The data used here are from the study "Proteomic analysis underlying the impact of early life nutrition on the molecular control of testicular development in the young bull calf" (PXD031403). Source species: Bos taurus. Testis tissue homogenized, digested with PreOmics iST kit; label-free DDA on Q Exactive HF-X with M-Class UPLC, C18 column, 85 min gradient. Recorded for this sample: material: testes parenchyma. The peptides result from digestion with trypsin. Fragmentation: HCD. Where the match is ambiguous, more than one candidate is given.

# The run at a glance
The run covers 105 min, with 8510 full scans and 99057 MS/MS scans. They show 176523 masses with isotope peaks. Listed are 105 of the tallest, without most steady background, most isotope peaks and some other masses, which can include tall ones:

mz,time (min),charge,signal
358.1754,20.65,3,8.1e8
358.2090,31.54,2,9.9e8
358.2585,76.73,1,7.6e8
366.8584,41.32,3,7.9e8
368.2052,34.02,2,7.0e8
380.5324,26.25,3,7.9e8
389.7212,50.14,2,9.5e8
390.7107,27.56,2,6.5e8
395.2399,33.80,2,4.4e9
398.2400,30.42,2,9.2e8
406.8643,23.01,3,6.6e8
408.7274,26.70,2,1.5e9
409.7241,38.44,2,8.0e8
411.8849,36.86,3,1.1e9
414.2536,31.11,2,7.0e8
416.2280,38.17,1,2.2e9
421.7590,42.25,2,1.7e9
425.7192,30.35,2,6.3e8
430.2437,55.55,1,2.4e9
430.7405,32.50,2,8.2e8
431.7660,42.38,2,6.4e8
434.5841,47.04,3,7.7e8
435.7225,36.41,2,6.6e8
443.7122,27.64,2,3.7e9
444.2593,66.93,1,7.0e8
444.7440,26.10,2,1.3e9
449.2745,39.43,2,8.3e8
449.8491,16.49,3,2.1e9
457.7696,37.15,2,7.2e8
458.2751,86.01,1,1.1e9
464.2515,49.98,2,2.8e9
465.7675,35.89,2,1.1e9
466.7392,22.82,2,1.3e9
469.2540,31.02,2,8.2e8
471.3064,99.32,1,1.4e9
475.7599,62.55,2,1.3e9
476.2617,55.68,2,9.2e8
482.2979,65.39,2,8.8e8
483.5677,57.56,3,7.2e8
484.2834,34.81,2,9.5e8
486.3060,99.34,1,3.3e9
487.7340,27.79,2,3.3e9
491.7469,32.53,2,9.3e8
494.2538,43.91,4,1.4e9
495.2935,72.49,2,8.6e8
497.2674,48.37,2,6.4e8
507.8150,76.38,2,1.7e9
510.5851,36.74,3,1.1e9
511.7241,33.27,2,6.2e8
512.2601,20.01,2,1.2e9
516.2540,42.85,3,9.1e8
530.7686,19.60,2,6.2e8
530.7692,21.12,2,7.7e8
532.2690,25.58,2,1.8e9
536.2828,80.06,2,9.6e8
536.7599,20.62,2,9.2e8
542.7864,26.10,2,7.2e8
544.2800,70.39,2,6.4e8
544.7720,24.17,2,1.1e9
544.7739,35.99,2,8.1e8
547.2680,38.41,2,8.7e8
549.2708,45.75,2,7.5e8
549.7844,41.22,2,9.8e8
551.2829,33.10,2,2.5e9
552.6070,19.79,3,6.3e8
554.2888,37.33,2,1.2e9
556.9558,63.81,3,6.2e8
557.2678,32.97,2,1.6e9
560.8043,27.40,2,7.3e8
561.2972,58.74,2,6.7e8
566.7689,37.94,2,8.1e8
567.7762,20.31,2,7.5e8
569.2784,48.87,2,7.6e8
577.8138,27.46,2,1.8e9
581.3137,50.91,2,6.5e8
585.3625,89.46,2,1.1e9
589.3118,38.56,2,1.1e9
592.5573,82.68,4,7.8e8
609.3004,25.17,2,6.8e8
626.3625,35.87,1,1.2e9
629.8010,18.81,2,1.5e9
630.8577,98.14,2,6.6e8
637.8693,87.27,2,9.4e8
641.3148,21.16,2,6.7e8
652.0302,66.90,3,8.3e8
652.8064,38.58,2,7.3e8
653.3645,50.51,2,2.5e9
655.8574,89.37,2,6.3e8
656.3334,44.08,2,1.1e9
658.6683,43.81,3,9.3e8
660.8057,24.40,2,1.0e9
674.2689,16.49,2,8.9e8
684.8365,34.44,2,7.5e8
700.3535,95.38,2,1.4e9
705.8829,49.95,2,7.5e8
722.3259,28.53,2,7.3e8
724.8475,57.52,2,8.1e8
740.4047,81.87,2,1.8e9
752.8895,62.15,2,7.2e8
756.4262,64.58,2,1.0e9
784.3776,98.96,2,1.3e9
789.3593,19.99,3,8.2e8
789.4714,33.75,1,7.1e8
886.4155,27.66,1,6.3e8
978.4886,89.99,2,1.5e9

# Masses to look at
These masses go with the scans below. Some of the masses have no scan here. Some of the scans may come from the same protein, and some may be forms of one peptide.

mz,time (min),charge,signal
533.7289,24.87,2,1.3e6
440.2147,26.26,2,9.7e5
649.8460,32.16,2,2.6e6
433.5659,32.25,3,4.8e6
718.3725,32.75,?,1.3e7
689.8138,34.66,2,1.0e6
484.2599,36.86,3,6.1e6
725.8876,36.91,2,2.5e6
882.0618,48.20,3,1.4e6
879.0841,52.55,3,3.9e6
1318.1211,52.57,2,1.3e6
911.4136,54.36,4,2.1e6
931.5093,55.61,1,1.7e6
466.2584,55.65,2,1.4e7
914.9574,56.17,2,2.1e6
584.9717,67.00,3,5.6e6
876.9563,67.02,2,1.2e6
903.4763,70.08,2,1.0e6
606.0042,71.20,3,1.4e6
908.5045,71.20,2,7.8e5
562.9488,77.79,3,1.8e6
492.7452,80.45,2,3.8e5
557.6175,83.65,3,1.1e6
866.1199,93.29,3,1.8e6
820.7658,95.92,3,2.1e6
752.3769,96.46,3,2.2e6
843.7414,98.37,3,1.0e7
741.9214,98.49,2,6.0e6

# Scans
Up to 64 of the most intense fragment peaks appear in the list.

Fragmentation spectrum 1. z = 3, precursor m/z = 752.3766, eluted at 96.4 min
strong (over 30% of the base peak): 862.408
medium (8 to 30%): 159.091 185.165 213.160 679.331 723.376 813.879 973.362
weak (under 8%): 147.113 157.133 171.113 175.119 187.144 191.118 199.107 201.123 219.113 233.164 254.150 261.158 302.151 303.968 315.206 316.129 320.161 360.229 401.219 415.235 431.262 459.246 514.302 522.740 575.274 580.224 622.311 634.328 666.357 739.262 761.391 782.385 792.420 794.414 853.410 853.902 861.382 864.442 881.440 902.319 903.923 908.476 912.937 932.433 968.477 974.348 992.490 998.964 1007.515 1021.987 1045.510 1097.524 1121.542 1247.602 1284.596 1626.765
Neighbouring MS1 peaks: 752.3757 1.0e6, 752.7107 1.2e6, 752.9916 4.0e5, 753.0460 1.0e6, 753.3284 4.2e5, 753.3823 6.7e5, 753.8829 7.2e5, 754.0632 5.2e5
Call: VLFATPPGSTYEEALGYFHR
Certainty: very strong, 99%
Protein: Regulator of microtubule dynamics protein 1 (RMDN1, Q32KL4)
Marked peaks: 171.113: internal LG, 175.119: y1, 185.165: a2, 191.118: internal FA-28, 199.107: internal TP, 213.160: b2, 219.113: internal FA, 233.164: internal LF-28, 261.158: internal LF, 302.151: internal FAT-18, 320.161: internal FAT, 360.229: b3, 431.262: b4, 459.246: y3, 514.302: b5-18, 622.311: y4, 679.331: y5, 792.420: y6, 813.879: y14^2, 853.410: y15-18^2, 853.902: y15-17^2, 862.408: y15^2, 903.923: y16-18^2, 912.937: y16^2, 992.490: y8, 1021.987: y18^2, 1121.542: y9, 1284.596: y10, 1626.765: y14

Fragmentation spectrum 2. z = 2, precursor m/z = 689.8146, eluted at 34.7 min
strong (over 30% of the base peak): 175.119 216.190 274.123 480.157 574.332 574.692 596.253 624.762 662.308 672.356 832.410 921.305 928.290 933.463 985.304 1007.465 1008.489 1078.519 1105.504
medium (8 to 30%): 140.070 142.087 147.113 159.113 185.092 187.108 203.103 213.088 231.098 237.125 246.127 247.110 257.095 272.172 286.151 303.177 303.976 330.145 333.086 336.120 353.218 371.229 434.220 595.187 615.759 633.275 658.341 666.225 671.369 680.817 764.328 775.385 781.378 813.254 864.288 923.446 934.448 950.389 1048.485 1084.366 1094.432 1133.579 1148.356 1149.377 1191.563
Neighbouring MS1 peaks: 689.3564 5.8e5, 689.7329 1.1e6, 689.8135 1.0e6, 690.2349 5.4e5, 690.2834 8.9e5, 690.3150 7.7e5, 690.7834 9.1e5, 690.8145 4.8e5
Call: LC(cam)GDTGLNNMQR
Certainty: very strong, 99%
Protein: Importin 5 (IPO5, A0ABI0P597)
Marked peaks: 175.119: y1, 246.127: a2, 274.123: b2, 286.151: y2-17, 303.177: y2, 333.086: internal C(cam)GD, 434.220: y3, 624.762: y11-17^2, 633.275: y11^2, 662.308: y5, 680.817: precursor-18^2, 775.385: y6, 832.410: y7, 933.463: y8, 1048.485: y9, 1105.504: y10

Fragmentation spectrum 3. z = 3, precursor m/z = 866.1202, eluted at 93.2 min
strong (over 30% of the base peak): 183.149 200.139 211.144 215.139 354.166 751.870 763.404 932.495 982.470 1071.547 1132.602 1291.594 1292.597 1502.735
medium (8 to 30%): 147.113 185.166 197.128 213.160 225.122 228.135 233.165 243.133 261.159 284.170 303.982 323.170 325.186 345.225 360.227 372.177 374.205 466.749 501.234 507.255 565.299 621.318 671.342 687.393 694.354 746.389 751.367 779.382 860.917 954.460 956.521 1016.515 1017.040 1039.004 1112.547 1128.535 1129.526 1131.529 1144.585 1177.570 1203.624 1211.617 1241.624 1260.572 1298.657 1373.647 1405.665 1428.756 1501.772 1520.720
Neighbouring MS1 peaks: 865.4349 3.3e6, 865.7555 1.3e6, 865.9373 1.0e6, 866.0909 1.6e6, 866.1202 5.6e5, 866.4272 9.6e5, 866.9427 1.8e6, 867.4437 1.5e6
Call: EPPGLAPPSPGAPPQAPDLLYADGLR
Certainty: strong, 90%
Protein: procollagen-proline 3-dioxygenase (P3H3, A0AAA9T1J2)
Marked peaks: 345.225: y3, 565.299: b6, 694.354: y6, 763.404: y14^2, 1071.547: b12, 1132.602: y10, 1203.624: y11, 1428.756: y13

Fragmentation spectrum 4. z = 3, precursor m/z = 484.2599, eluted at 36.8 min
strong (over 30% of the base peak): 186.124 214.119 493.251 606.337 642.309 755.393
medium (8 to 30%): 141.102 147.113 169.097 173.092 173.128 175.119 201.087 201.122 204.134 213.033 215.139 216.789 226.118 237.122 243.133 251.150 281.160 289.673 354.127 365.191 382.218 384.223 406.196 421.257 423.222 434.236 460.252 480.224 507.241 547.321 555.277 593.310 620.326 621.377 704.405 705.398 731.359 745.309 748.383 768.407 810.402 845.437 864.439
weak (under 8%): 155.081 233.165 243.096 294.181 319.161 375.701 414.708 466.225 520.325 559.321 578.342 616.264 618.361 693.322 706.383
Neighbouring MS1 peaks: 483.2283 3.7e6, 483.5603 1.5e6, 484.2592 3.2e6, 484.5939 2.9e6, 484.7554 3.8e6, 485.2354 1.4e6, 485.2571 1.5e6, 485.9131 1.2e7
Call: IHNQIPQITSDGK
Certainty: very strong, 99%
Protein: ATP-dependent RNA helicase DDX1 (DDX1, Q0IIK5)
Marked peaks: 147.113: y1, 186.124: y2-18, 204.134: y2, 251.150: b2, 319.161: y3, 365.191: b3, 406.196: y4, 414.708: y8-17^2, 423.222: y8^2, 493.251: b4, 507.241: y5, 578.342: a5, 606.337: b5, 620.326: y6, 642.309: internal PQITSD, 731.359: y7-17, 748.383: y7, 845.437: y8

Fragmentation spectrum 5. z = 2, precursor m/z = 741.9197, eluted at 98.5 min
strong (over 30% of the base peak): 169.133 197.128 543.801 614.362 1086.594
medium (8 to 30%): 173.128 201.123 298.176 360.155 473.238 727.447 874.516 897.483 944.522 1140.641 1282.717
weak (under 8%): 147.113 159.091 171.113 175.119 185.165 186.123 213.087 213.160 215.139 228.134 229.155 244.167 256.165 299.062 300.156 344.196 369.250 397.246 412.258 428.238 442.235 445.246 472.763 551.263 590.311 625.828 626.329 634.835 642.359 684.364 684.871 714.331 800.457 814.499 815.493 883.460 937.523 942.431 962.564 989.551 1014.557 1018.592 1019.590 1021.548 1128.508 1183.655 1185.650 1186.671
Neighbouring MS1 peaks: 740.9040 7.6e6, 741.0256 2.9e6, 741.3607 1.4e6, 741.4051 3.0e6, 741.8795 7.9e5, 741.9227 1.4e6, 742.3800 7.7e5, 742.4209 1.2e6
Call: SLPVPDFLPTQLR
Certainty: very strong, 99%
Protein: procollagen-proline 3-dioxygenase (P3H3, A0AAA9T1J2)
Marked peaks: 169.133: internal PV-28, 173.128: a2, 175.119: y1, 197.128: internal PV, 201.123: b2, 213.087: internal PD, 298.176: b3, 360.155: internal PDF, 369.250: a4, 397.246: b4, 473.238: internal PDFL, 543.801: y9^2, 614.362: y5, 727.447: y6, 874.516: y7, 989.551: y8, 1086.594: y9, 1282.717: y11

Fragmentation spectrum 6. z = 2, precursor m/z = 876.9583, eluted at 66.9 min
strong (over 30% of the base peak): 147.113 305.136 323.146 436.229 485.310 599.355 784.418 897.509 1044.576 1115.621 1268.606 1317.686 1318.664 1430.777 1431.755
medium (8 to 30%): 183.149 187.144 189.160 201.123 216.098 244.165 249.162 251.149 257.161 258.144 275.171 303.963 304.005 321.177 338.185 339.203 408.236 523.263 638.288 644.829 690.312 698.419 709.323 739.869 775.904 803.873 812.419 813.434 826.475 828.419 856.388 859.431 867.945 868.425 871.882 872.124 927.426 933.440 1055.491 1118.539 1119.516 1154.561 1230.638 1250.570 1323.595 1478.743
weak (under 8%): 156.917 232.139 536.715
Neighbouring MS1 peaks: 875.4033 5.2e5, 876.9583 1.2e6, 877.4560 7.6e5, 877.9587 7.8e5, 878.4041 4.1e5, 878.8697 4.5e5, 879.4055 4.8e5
Call: GQHLSDAFAQVNPLQK
Certainty: very strong, 99%
Protein: Glutathione S-transferase theta-1 (GSTT1, Q2NL00)
Marked peaks: 147.113: y1, 201.123: internal LS, 251.149: internal HL, 257.161: y2-18, 258.144: y2-17, 275.171: y2, 305.136: b3-18, 323.146: b3, 338.185: internal HLS, 339.203: internal PLQ, 408.236: a4, 436.229: b4, 485.310: y4, 523.263: b5, 599.355: y5, 638.288: b6, 698.419: y6, 709.323: b7, 739.869: b14^2, 775.904: y14-17^2, 784.418: y14^2, 826.475: y7, 856.388: b8, 867.945: precursor-18^2, 868.425: precursor-17^2, 897.509: y8, 927.426: b9, 1044.576: y9, 1055.491: b10, 1115.621: y10, 1154.561: b11, 1230.638: y11, 1250.570: b12-18, 1268.606: b12, 1317.686: y12, 1430.777: y13, 1478.743: b14

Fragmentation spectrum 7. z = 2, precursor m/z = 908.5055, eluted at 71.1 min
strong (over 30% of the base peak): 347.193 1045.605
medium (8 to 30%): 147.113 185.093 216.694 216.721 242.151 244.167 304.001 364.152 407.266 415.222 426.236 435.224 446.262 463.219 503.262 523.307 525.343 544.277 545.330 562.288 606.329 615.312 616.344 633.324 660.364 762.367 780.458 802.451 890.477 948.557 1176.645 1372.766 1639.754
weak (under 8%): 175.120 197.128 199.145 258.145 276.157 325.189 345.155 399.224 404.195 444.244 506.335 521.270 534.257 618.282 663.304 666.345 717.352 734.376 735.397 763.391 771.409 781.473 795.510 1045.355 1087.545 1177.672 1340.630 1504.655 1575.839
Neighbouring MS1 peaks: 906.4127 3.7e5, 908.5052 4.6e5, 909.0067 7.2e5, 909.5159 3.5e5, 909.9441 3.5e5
Call: LQTTPVMPPAPSAPLAPK
Certainty: very strong, 99%
Protein: Disintegrin and metalloproteinase domain-containing protein 17 (ADAM17, A0AAA9SM15)
Marked peaks: 147.113: y1, 242.151: b2, 244.167: y2, 325.189: b3-18, 399.224: internal TTPV, 426.236: b4-18, 444.244: b4, 521.270: internal PPAPSA, 523.307: y11^2, 525.343: y5, 771.409: b7, 780.458: y8, 948.557: y10, 1045.605: y11, 1176.645: y12, 1372.766: y14

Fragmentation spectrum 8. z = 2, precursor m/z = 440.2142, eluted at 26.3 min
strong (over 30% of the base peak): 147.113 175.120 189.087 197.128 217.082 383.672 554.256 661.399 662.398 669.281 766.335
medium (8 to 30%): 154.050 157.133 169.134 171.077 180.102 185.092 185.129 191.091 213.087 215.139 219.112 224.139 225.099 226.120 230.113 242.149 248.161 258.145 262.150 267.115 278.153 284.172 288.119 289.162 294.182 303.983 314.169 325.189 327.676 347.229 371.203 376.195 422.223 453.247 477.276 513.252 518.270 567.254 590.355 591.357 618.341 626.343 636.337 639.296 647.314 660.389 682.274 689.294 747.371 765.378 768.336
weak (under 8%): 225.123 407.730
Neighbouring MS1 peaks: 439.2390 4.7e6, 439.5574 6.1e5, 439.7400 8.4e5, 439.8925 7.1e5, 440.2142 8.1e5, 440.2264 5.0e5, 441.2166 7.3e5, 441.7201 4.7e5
Call: IPDYESR
Certainty: strong, 95%
Protein: Desmoglein 2 (DSG2, A0AAA9RYG1)
Marked peaks: 175.120: y1, 262.150: y2, 383.672: y6^2, 554.256: y4, 669.281: y5, 766.335: y6

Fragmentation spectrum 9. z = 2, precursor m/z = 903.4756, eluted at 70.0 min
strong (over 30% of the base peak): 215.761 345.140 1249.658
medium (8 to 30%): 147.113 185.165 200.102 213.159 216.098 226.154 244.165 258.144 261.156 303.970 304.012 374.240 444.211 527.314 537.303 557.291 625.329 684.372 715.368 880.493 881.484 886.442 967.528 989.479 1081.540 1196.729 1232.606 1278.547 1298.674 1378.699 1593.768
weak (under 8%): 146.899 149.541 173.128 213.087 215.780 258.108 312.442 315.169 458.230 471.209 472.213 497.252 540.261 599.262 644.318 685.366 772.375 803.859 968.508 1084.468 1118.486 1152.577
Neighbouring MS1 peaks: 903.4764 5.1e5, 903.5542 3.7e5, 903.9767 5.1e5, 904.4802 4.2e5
Call: IVSQEPANSPVFYLNK
Certainty: very strong, 99%
Protein: Desmoglein 2 (DSG2, A0AAA9RYG1)
Marked peaks: 147.113: y1, 185.165: a2, 213.159: b2, 261.156: y2, 315.169: internal VSQ, 345.140: internal SQE, 374.240: y3, 444.211: internal VSQE, 537.303: y4, 540.261: b5-17, 557.291: b5, 625.329: y11^2, 684.372: y5, 880.493: y7, 967.528: y8, 1249.658: y11, 1378.699: y12

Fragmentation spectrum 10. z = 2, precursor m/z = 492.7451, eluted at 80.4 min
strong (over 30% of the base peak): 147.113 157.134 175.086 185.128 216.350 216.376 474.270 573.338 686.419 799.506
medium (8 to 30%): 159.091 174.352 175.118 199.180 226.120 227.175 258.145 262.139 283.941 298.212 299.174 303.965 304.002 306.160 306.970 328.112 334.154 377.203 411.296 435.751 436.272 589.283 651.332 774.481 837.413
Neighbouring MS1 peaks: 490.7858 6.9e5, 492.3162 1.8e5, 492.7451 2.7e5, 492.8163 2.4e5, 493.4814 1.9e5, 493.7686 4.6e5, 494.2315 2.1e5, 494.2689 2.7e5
Call: FWEFIDK
Certainty: strong, 95%
Protein: Disintegrin and metalloproteinase domain-containing protein 17 (ADAM17, A0AAA9SM15)
Marked peaks: 147.113: y1, 159.091: imm W, 262.139: y2, 306.160: a2, 334.154: b2, 651.332: y5, 837.413: y6

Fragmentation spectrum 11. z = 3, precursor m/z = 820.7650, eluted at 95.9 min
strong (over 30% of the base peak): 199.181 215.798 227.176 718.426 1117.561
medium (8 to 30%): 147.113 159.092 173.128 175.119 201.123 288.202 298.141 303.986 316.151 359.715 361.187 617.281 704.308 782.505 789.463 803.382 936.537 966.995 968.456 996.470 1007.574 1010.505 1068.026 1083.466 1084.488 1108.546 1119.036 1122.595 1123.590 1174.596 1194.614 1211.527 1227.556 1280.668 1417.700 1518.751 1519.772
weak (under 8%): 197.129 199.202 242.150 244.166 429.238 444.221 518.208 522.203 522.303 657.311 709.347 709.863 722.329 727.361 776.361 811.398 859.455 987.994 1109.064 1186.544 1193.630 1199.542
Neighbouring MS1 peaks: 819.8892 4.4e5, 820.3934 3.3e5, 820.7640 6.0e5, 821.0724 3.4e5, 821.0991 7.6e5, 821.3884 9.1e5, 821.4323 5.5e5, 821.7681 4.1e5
Call: IIVDSSEVVTHSADAFAPVAYLR
Certainty: very strong, 99%
Protein: Diphthine--ammonia ligase (DPH6, Q2HJF5)
Marked peaks: 173.128: internal VT-28, 175.119: y1, 197.129: internal PV, 199.181: a2, 201.123: internal VT, 227.176: b2, 288.202: y2, 298.141: internal SEV-18, 316.151: internal SEV, 359.715: y6^2, 429.238: internal EVVT, 522.303: y4, 718.426: y6, 727.361: b14^2, 789.463: y7, 936.537: y8, 966.995: y18^2, 1007.574: y9, 1010.505: y19^2, 1068.026: y20^2, 1108.546: y21-18^2, 1117.561: y21^2, 1122.595: y10, 1123.590: y10 iso1, 1193.630: y11, 1280.668: y12

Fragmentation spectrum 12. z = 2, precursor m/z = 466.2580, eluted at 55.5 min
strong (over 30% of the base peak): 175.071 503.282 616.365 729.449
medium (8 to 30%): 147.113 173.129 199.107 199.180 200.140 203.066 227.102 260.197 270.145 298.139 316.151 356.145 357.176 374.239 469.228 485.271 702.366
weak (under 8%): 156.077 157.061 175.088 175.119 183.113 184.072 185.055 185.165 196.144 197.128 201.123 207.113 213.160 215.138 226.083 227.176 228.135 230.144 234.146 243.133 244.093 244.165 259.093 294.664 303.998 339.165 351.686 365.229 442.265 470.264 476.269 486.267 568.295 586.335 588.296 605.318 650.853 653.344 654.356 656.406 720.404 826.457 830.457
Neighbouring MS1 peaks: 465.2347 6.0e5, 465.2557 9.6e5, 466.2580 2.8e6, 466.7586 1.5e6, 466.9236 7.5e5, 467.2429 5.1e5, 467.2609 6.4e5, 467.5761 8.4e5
Call: DSLIENLK
Certainty: very strong, 99%
Protein: General vesicular transport factor p115 (USO1, P41541)
Marked peaks: 147.113: y1, 173.129: internal SL-28, 175.071: a2, 183.113: internal SL-18, 185.055: b2-18, 199.180: internal LI-28, 200.140: internal NL-28, 201.123: internal SL, 203.066: b2, 215.138: internal IE-28, 226.083: internal EN-18, 227.176: internal LI, 228.135: internal NL, 243.133: internal IE, 244.093: internal EN, 260.197: y2, 298.139: b3-18, 316.151: b3, 339.165: internal IEN-18, 357.176: internal IEN, 365.229: y6^2, 374.239: y3, 470.264: internal LIEN, 485.271: y4-18, 503.282: y4, 616.365: y5, 729.449: y6

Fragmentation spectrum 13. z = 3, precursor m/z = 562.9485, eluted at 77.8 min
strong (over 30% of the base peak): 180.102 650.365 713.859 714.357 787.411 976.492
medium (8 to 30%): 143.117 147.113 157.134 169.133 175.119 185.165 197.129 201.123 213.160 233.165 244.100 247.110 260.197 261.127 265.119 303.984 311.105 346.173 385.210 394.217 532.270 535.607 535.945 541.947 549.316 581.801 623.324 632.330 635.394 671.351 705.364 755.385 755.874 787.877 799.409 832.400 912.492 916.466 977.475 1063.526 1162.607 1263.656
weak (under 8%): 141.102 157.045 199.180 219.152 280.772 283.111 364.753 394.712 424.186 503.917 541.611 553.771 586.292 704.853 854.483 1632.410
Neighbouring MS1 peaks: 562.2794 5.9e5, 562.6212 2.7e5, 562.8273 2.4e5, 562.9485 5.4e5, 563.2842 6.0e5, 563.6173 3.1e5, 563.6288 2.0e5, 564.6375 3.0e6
Call: IM(ox)YTVFEHTFQVR
Certainty: very strong, 99%
Protein: Glycine--tRNA ligase (GARS1, A5D7A2)
Marked peaks: 175.119: y1, 197.129: b2-64, 261.127: b2, 385.210: y6-18^2, 394.217: y6^2, 424.186: b3, 532.270: y8^2, 549.316: y4, 581.801: y9^2, 623.324: y10-18^2, 632.330: y10^2, 650.365: y5, 704.853: y11-18^2, 713.859: y11^2, 714.357: y11^2 iso1, 787.411: y6, 916.466: y7, 1063.526: y8, 1162.607: y9, 1263.656: y10

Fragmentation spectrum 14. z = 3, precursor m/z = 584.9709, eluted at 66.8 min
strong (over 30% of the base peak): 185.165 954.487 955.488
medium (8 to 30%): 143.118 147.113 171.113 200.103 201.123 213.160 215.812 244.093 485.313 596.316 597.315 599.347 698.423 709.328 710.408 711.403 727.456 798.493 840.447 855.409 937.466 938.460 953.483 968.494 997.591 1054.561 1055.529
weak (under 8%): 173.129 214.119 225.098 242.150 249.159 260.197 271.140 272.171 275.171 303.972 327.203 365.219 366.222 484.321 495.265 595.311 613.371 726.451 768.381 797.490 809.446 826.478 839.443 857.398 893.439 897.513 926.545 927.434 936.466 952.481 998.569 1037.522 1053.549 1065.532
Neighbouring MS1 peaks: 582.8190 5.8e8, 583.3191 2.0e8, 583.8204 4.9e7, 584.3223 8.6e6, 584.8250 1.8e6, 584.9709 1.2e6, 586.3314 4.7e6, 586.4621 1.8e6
The same neutral mass as scan 6, at another charge and at about the same time. Recurring here: that scan's b9, y1, y2, y4, y5, y6, y7 and y8.
Call: GQHLSDAFAQVNPLQK
Certainty: strong, 90%
Protein: Glutathione S-transferase theta-1 (GSTT1, Q2NL00)
Marked peaks: 147.113: y1, 275.171: y2, 485.313: y4, 599.347: y5, 698.423: y6, 709.328: b7, 809.446: y7-17, 826.478: y7, 839.443: y15-18^2, 897.513: y8, 927.434: b9
Likely co-fragmented peptide: AVAQALEVIPR (2+), giving 171.113: b2, 242.150: b3, 272.171: y2, 613.371: y5, 726.451: y6, 797.490: y7

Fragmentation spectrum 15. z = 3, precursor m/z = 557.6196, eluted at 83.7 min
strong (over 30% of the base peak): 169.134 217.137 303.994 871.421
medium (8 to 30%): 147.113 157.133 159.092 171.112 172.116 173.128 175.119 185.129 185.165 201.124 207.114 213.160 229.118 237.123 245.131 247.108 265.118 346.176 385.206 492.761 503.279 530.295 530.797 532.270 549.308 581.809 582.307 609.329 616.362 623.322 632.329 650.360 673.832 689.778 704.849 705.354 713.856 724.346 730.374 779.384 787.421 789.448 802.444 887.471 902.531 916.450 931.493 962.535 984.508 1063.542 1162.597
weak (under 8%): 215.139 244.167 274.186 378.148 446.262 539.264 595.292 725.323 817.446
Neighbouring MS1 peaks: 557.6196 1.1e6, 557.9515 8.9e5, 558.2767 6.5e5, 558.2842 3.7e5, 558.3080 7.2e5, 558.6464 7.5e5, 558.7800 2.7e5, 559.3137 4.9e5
Relative to scan 13, the neutral mass is about 15.99 Da lighter. Recurring here: scan 13's y6, y7, y8, y8^2, y9, y9^2, y10^2 and y11^2.
Call: IMYTVFEHTFQVR
Certainty: very strong, 99%
Protein: Glycine--tRNA ligase (GARS1, A5D7A2)
Marked peaks: 175.119: y1, 217.137: a2, 245.131: b2, 274.186: y2, 385.206: y6-18^2, 532.270: y8^2, 549.308: y4, 581.809: y9^2, 582.307: y9^2 iso1, 623.322: y10-18^2, 632.329: y10^2, 650.360: y5, 704.849: y11-18^2, 705.354: y11-17^2, 713.856: y11^2, 779.384: y12^2, 787.421: y6, 916.450: y7, 1063.542: y8, 1162.597: y9
Likely co-fragmented peptide: MLFDYLADK (2+), giving 147.113: y1, 446.262: y4, 724.346: y6, 871.421: y7, 984.508: y8

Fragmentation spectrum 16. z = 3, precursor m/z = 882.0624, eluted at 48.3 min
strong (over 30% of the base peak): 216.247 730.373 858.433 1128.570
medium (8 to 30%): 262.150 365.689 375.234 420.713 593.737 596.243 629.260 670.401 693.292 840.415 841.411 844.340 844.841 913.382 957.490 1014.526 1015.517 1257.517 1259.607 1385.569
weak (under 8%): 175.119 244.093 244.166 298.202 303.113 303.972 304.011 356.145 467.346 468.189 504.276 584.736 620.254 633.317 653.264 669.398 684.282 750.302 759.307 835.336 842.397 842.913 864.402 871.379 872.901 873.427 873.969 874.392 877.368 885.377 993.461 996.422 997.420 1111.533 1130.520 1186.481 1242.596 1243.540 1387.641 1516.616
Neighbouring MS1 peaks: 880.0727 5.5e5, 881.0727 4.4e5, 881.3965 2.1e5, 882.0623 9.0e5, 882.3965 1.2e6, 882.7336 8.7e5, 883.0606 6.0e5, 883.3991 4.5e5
Call: DSQHQGPYTDGAQMNGVQPEEISR
Certainty: very strong, 99%
Protein: General vesicular transport factor p115 (USO1, P41541)
Marked peaks: 175.119: y1, 244.093: internal DGA, 262.150: y2, 303.113: internal MNG, 356.145: internal PEE, 365.689: y6^2, 375.234: y3, 420.713: y7-18^2, 468.189: b4, 504.276: y4, 584.736: b11-18^2, 593.737: b11^2, 596.243: b5, 620.254: b12-18^2, 629.260: b12^2, 633.317: y5, 653.264: b6, 684.282: b13-18^2, 693.292: b13^2, 730.373: y6, 750.302: b7, 835.336: b16-18^2, 840.415: y7-18, 841.411: y7-17, 844.340: b16^2, 844.841: b16^2 iso1, 858.433: y7, 885.377: b17-17^2, 913.382: b8, 957.490: y8, 996.422: b9-18, 1014.526: y9, 1111.533: y10-17, 1128.570: y10, 1186.481: b11, 1242.596: y11-17, 1257.517: b12, 1259.607: y11, 1385.569: b13, 1387.641: y12, 1516.616: b14

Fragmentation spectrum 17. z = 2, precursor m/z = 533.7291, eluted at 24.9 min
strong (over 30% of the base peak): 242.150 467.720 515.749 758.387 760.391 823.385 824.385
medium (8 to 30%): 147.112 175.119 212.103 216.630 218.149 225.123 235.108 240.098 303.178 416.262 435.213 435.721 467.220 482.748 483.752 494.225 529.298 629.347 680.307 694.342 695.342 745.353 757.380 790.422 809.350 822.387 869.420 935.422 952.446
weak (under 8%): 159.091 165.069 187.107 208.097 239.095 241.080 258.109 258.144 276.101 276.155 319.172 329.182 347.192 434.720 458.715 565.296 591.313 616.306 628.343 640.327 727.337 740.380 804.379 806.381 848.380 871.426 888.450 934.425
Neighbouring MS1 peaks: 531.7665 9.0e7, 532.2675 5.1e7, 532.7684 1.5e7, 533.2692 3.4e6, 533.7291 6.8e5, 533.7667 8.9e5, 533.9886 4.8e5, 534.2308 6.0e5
Call: EQEWM(ox)EAK
Certainty: strong, 90%
Protein: procollagen-proline 3-dioxygenase (P3H3, A0AAA9T1J2)
Marked peaks: 147.112: y1, 159.091: imm W, 218.149: y2, 240.098: b2-18, 241.080: b2-17, 258.109: b2, 329.182: y3-18, 347.192: y3, 494.225: y4, 616.306: y5-64, 680.307: y5, 745.353: y6-64, 809.350: y6

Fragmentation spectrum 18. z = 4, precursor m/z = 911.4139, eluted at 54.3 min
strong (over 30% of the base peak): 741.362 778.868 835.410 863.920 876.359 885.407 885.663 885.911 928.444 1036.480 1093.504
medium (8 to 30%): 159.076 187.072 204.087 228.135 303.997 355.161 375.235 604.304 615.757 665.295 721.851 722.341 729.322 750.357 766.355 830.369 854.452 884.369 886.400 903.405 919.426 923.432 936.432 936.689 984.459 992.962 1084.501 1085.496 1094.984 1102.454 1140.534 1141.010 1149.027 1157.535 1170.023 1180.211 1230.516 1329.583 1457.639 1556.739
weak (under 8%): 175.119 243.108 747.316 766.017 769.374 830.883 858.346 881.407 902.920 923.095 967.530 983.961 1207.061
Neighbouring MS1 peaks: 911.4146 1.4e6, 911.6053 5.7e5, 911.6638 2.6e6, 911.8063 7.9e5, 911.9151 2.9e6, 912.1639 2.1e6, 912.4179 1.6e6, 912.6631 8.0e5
Call: GESTEDKEPEQVQNSEEGLGGGSSEDLLHNDTVR
Certainty: very strong, 99%
Protein: Hepatoma-derived growth factor-related protein 2 (HDGFL2, F1MT65)
Marked peaks: 159.076: a2, 175.119: y1, 187.072: b2, 228.135: internal QV, 243.108: internal QN, 355.161: internal PEQ, 375.235: y3, 604.304: y5, 615.757: b11^2, 665.295: b12^2, 721.851: y13^2, 729.322: b13^2, 741.362: y6, 747.316: b7, 750.357: y14^2, 778.868: y15^2, 835.410: y16^2, 854.452: y7, 858.346: b8-18, 863.920: y17^2, 876.359: b8, 919.426: y18-18^2, 923.095: y26^3, 923.432: y26^3 iso1, 928.444: y18^2, 967.530: y8, 983.961: y19-18^2, 984.459: y19-17^2, 992.962: y19^2, 1036.480: y20^2, 1084.501: y21-18^2, 1093.504: y21^2, 1102.454: b10, 1149.027: y22-17^2, 1157.535: y22^2, 1207.061: y23^2, 1230.516: b11, 1329.583: b12, 1457.639: b13, 1556.739: y15

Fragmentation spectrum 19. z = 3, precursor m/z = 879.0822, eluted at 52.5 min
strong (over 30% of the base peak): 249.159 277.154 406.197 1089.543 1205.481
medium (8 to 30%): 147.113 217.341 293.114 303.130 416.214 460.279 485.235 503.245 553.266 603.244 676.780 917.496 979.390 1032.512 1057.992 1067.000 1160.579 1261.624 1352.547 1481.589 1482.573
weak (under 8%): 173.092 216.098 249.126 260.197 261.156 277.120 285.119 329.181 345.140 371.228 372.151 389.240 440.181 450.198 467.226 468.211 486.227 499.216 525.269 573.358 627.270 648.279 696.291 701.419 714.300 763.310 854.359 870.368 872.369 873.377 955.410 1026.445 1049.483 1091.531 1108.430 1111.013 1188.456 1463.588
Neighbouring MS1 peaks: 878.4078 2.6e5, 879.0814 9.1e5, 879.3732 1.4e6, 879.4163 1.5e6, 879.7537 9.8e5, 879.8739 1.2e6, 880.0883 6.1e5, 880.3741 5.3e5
Call: SSQLSPGTNEQSSATAGDSEQIAELK
Certainty: very strong, 99%
Protein: General vesicular transport factor p115 (USO1, P41541)
Marked peaks: 147.113: y1, 260.197: y2, 285.119: b3-18, 303.130: b3, 329.181: internal SQL, 345.140: internal TNE, 371.228: y3-18, 372.151: internal NEQ, 389.240: y3, 416.214: b4, 460.279: y4, 485.235: b5-18, 499.216: internal PGTNE, 503.245: b5, 573.358: y5, 627.270: internal PGTNEQ, 701.419: y6, 917.496: y8, 1032.512: y9, 1057.992: y21-18^2, 1067.000: y21^2, 1089.543: y10, 1160.579: y11, 1261.624: y12
Likely co-fragmented peptide: IYEFPETDDEEENK (2+), giving 261.156: y2, 277.154: b2, 406.197: b3, 553.266: b4, 648.279: y5, 763.310: y6, 979.390: y8, 1108.430: y9, 1205.481: y10, 1352.547: y11, 1481.589: y12

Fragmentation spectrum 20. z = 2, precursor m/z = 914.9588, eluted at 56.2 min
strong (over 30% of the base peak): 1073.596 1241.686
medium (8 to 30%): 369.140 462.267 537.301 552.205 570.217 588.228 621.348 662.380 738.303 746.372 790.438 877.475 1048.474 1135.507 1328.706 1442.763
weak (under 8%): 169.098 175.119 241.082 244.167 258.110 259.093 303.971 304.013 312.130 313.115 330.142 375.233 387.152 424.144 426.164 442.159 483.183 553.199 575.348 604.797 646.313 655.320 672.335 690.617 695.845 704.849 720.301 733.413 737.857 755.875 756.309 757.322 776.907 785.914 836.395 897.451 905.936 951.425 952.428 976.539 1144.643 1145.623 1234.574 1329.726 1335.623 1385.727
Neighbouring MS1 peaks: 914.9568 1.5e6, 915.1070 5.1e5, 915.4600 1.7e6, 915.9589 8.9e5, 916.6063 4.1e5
Call: EEQGGSPAPVSGASLSSLR
Certainty: very strong, 99%
Protein: Tapasin-related protein (TAPBPL, F1N3G5)
Marked peaks: 169.098: internal PA, 175.119: y1, 241.082: b2-18, 258.110: internal EQ, 259.093: b2, 330.142: internal QGGS, 369.140: b3-18, 375.233: y3, 387.152: b3, 426.164: b4-18, 462.267: y4, 483.183: b5-18, 537.301: y11^2, 570.217: b6-18, 575.348: y5, 588.228: b6, 621.348: y13^2, 662.380: y6, 733.413: y7, 738.303: b8-18, 756.309: b8, 776.907: y17-18^2, 785.914: y17^2, 790.438: y8, 877.475: y9, 905.936: precursor-18^2, 952.428: b10, 976.539: y10, 1073.596: y11, 1144.643: y12, 1241.686: y13, 1328.706: y14, 1385.727: y15, 1442.763: y16
Likely co-fragmented peptide: TNHIGHTGYLNTVTVSPDGSLC(cam)ASGGK (3+), giving 836.395: y9, 951.425: y10, 1048.474: y11, 1135.507: y12, 1234.574: y13, 1335.623: y14

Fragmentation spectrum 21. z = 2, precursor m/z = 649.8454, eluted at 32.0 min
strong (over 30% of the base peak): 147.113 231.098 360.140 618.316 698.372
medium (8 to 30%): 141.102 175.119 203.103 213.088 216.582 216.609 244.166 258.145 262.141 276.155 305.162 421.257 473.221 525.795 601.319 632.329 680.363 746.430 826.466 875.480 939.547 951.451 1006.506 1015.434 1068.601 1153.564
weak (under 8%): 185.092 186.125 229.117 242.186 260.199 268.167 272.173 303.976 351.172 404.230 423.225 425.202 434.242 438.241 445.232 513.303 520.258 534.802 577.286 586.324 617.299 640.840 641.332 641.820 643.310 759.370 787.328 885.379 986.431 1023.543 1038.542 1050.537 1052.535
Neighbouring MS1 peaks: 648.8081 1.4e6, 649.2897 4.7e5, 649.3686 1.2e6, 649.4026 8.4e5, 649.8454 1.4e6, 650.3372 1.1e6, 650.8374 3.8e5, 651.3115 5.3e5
Call: TEELKPPVEEK
Certainty: very strong, 99%
Protein: Ras GTPase-activating protein-binding protein 2 (G3BP2, F6R199)
Marked peaks: 147.113: y1, 203.103: a2, 213.088: b2-18, 229.117: internal VE, 231.098: b2, 242.186: internal LK, 258.145: y2-18, 276.155: y2, 360.140: b3, 423.225: internal PPVE, 445.232: a4, 473.221: b4, 525.795: y9-18^2, 534.802: y9^2, 601.319: b5, 640.840: precursor-18^2, 641.332: precursor-17^2, 680.363: b6-18, 698.372: b6, 826.466: y7, 939.547: y8, 1006.506: b9-17, 1023.543: b9, 1068.601: y9

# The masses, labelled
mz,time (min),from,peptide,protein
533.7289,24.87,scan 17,EQEWM(ox)EAK,P3H3
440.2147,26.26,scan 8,IPDYESR,DSG2
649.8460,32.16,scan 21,TEELKPPVEEK,G3BP2
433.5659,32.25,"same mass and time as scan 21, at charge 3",TEELKPPVEEK,G3BP2
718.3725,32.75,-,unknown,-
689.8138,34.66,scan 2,LC(cam)GDTGLNNMQR,IPO5
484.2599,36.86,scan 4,IHNQIPQITSDGK,DDX1
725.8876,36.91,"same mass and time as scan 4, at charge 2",IHNQIPQITSDGK,DDX1
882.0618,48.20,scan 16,DSQHQGPYTDGAQMNGVQPEEISR,USO1
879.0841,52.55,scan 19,SSQLSPGTNEQSSATAGDSEQIAELK,USO1
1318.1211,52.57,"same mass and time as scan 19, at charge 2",SSQLSPGTNEQSSATAGDSEQIAELK,USO1
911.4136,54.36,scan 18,GESTEDKEPEQVQNSEEGLGGGSSEDLLHNDTVR,HDGFL2
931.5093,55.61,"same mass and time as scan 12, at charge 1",DSLIENLK,USO1
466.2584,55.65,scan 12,DSLIENLK,USO1
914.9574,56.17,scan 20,EEQGGSPAPVSGASLSSLR,TAPBPL
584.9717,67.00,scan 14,GQHLSDAFAQVNPLQK,GSTT1
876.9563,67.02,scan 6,GQHLSDAFAQVNPLQK,GSTT1
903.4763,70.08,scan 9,IVSQEPANSPVFYLNK,DSG2
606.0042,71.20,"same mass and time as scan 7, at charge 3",LQTTPVMPPAPSAPLAPK,ADAM17
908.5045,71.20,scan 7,LQTTPVMPPAPSAPLAPK,ADAM17
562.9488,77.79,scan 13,IM(ox)YTVFEHTFQVR,GARS1
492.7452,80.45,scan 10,FWEFIDK,ADAM17
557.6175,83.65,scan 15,IMYTVFEHTFQVR,GARS1
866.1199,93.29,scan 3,EPPGLAPPSPGAPPQAPDLLYADGLR,P3H3
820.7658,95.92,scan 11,IIVDSSEVVTHSADAFAPVAYLR,DPH6
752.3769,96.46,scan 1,VLFATPPGSTYEEALGYFHR,RMDN1
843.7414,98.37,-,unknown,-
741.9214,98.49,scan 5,SLPVPDFLPTQLR,P3H3

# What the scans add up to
- Scans 3, 5 and 17: 3 peptides of procollagen-proline 3-dioxygenase (P3H3, A0AAA9T1J2). These scans cover residues 21-46, 300-312 and 699-706 of its 751 residues.
- Scans 7 and 10: 2 peptides of Disintegrin and metalloproteinase domain-containing protein 17 (ADAM17, A0AAA9SM15). These scans cover residues 650-656 and 737-754 of its 825 residues.
- Scans 8 and 9: 2 peptides of Desmoglein 2 (DSG2, A0AAA9RYG1). These scans cover residues 281-296 and 533-539 of its 1269 residues.
- Scans 12, 16 and 19: 3 peptides of General vesicular transport factor p115 (USO1, P41541). These scans cover residues 711-734 and 757-790 of its 961 residues.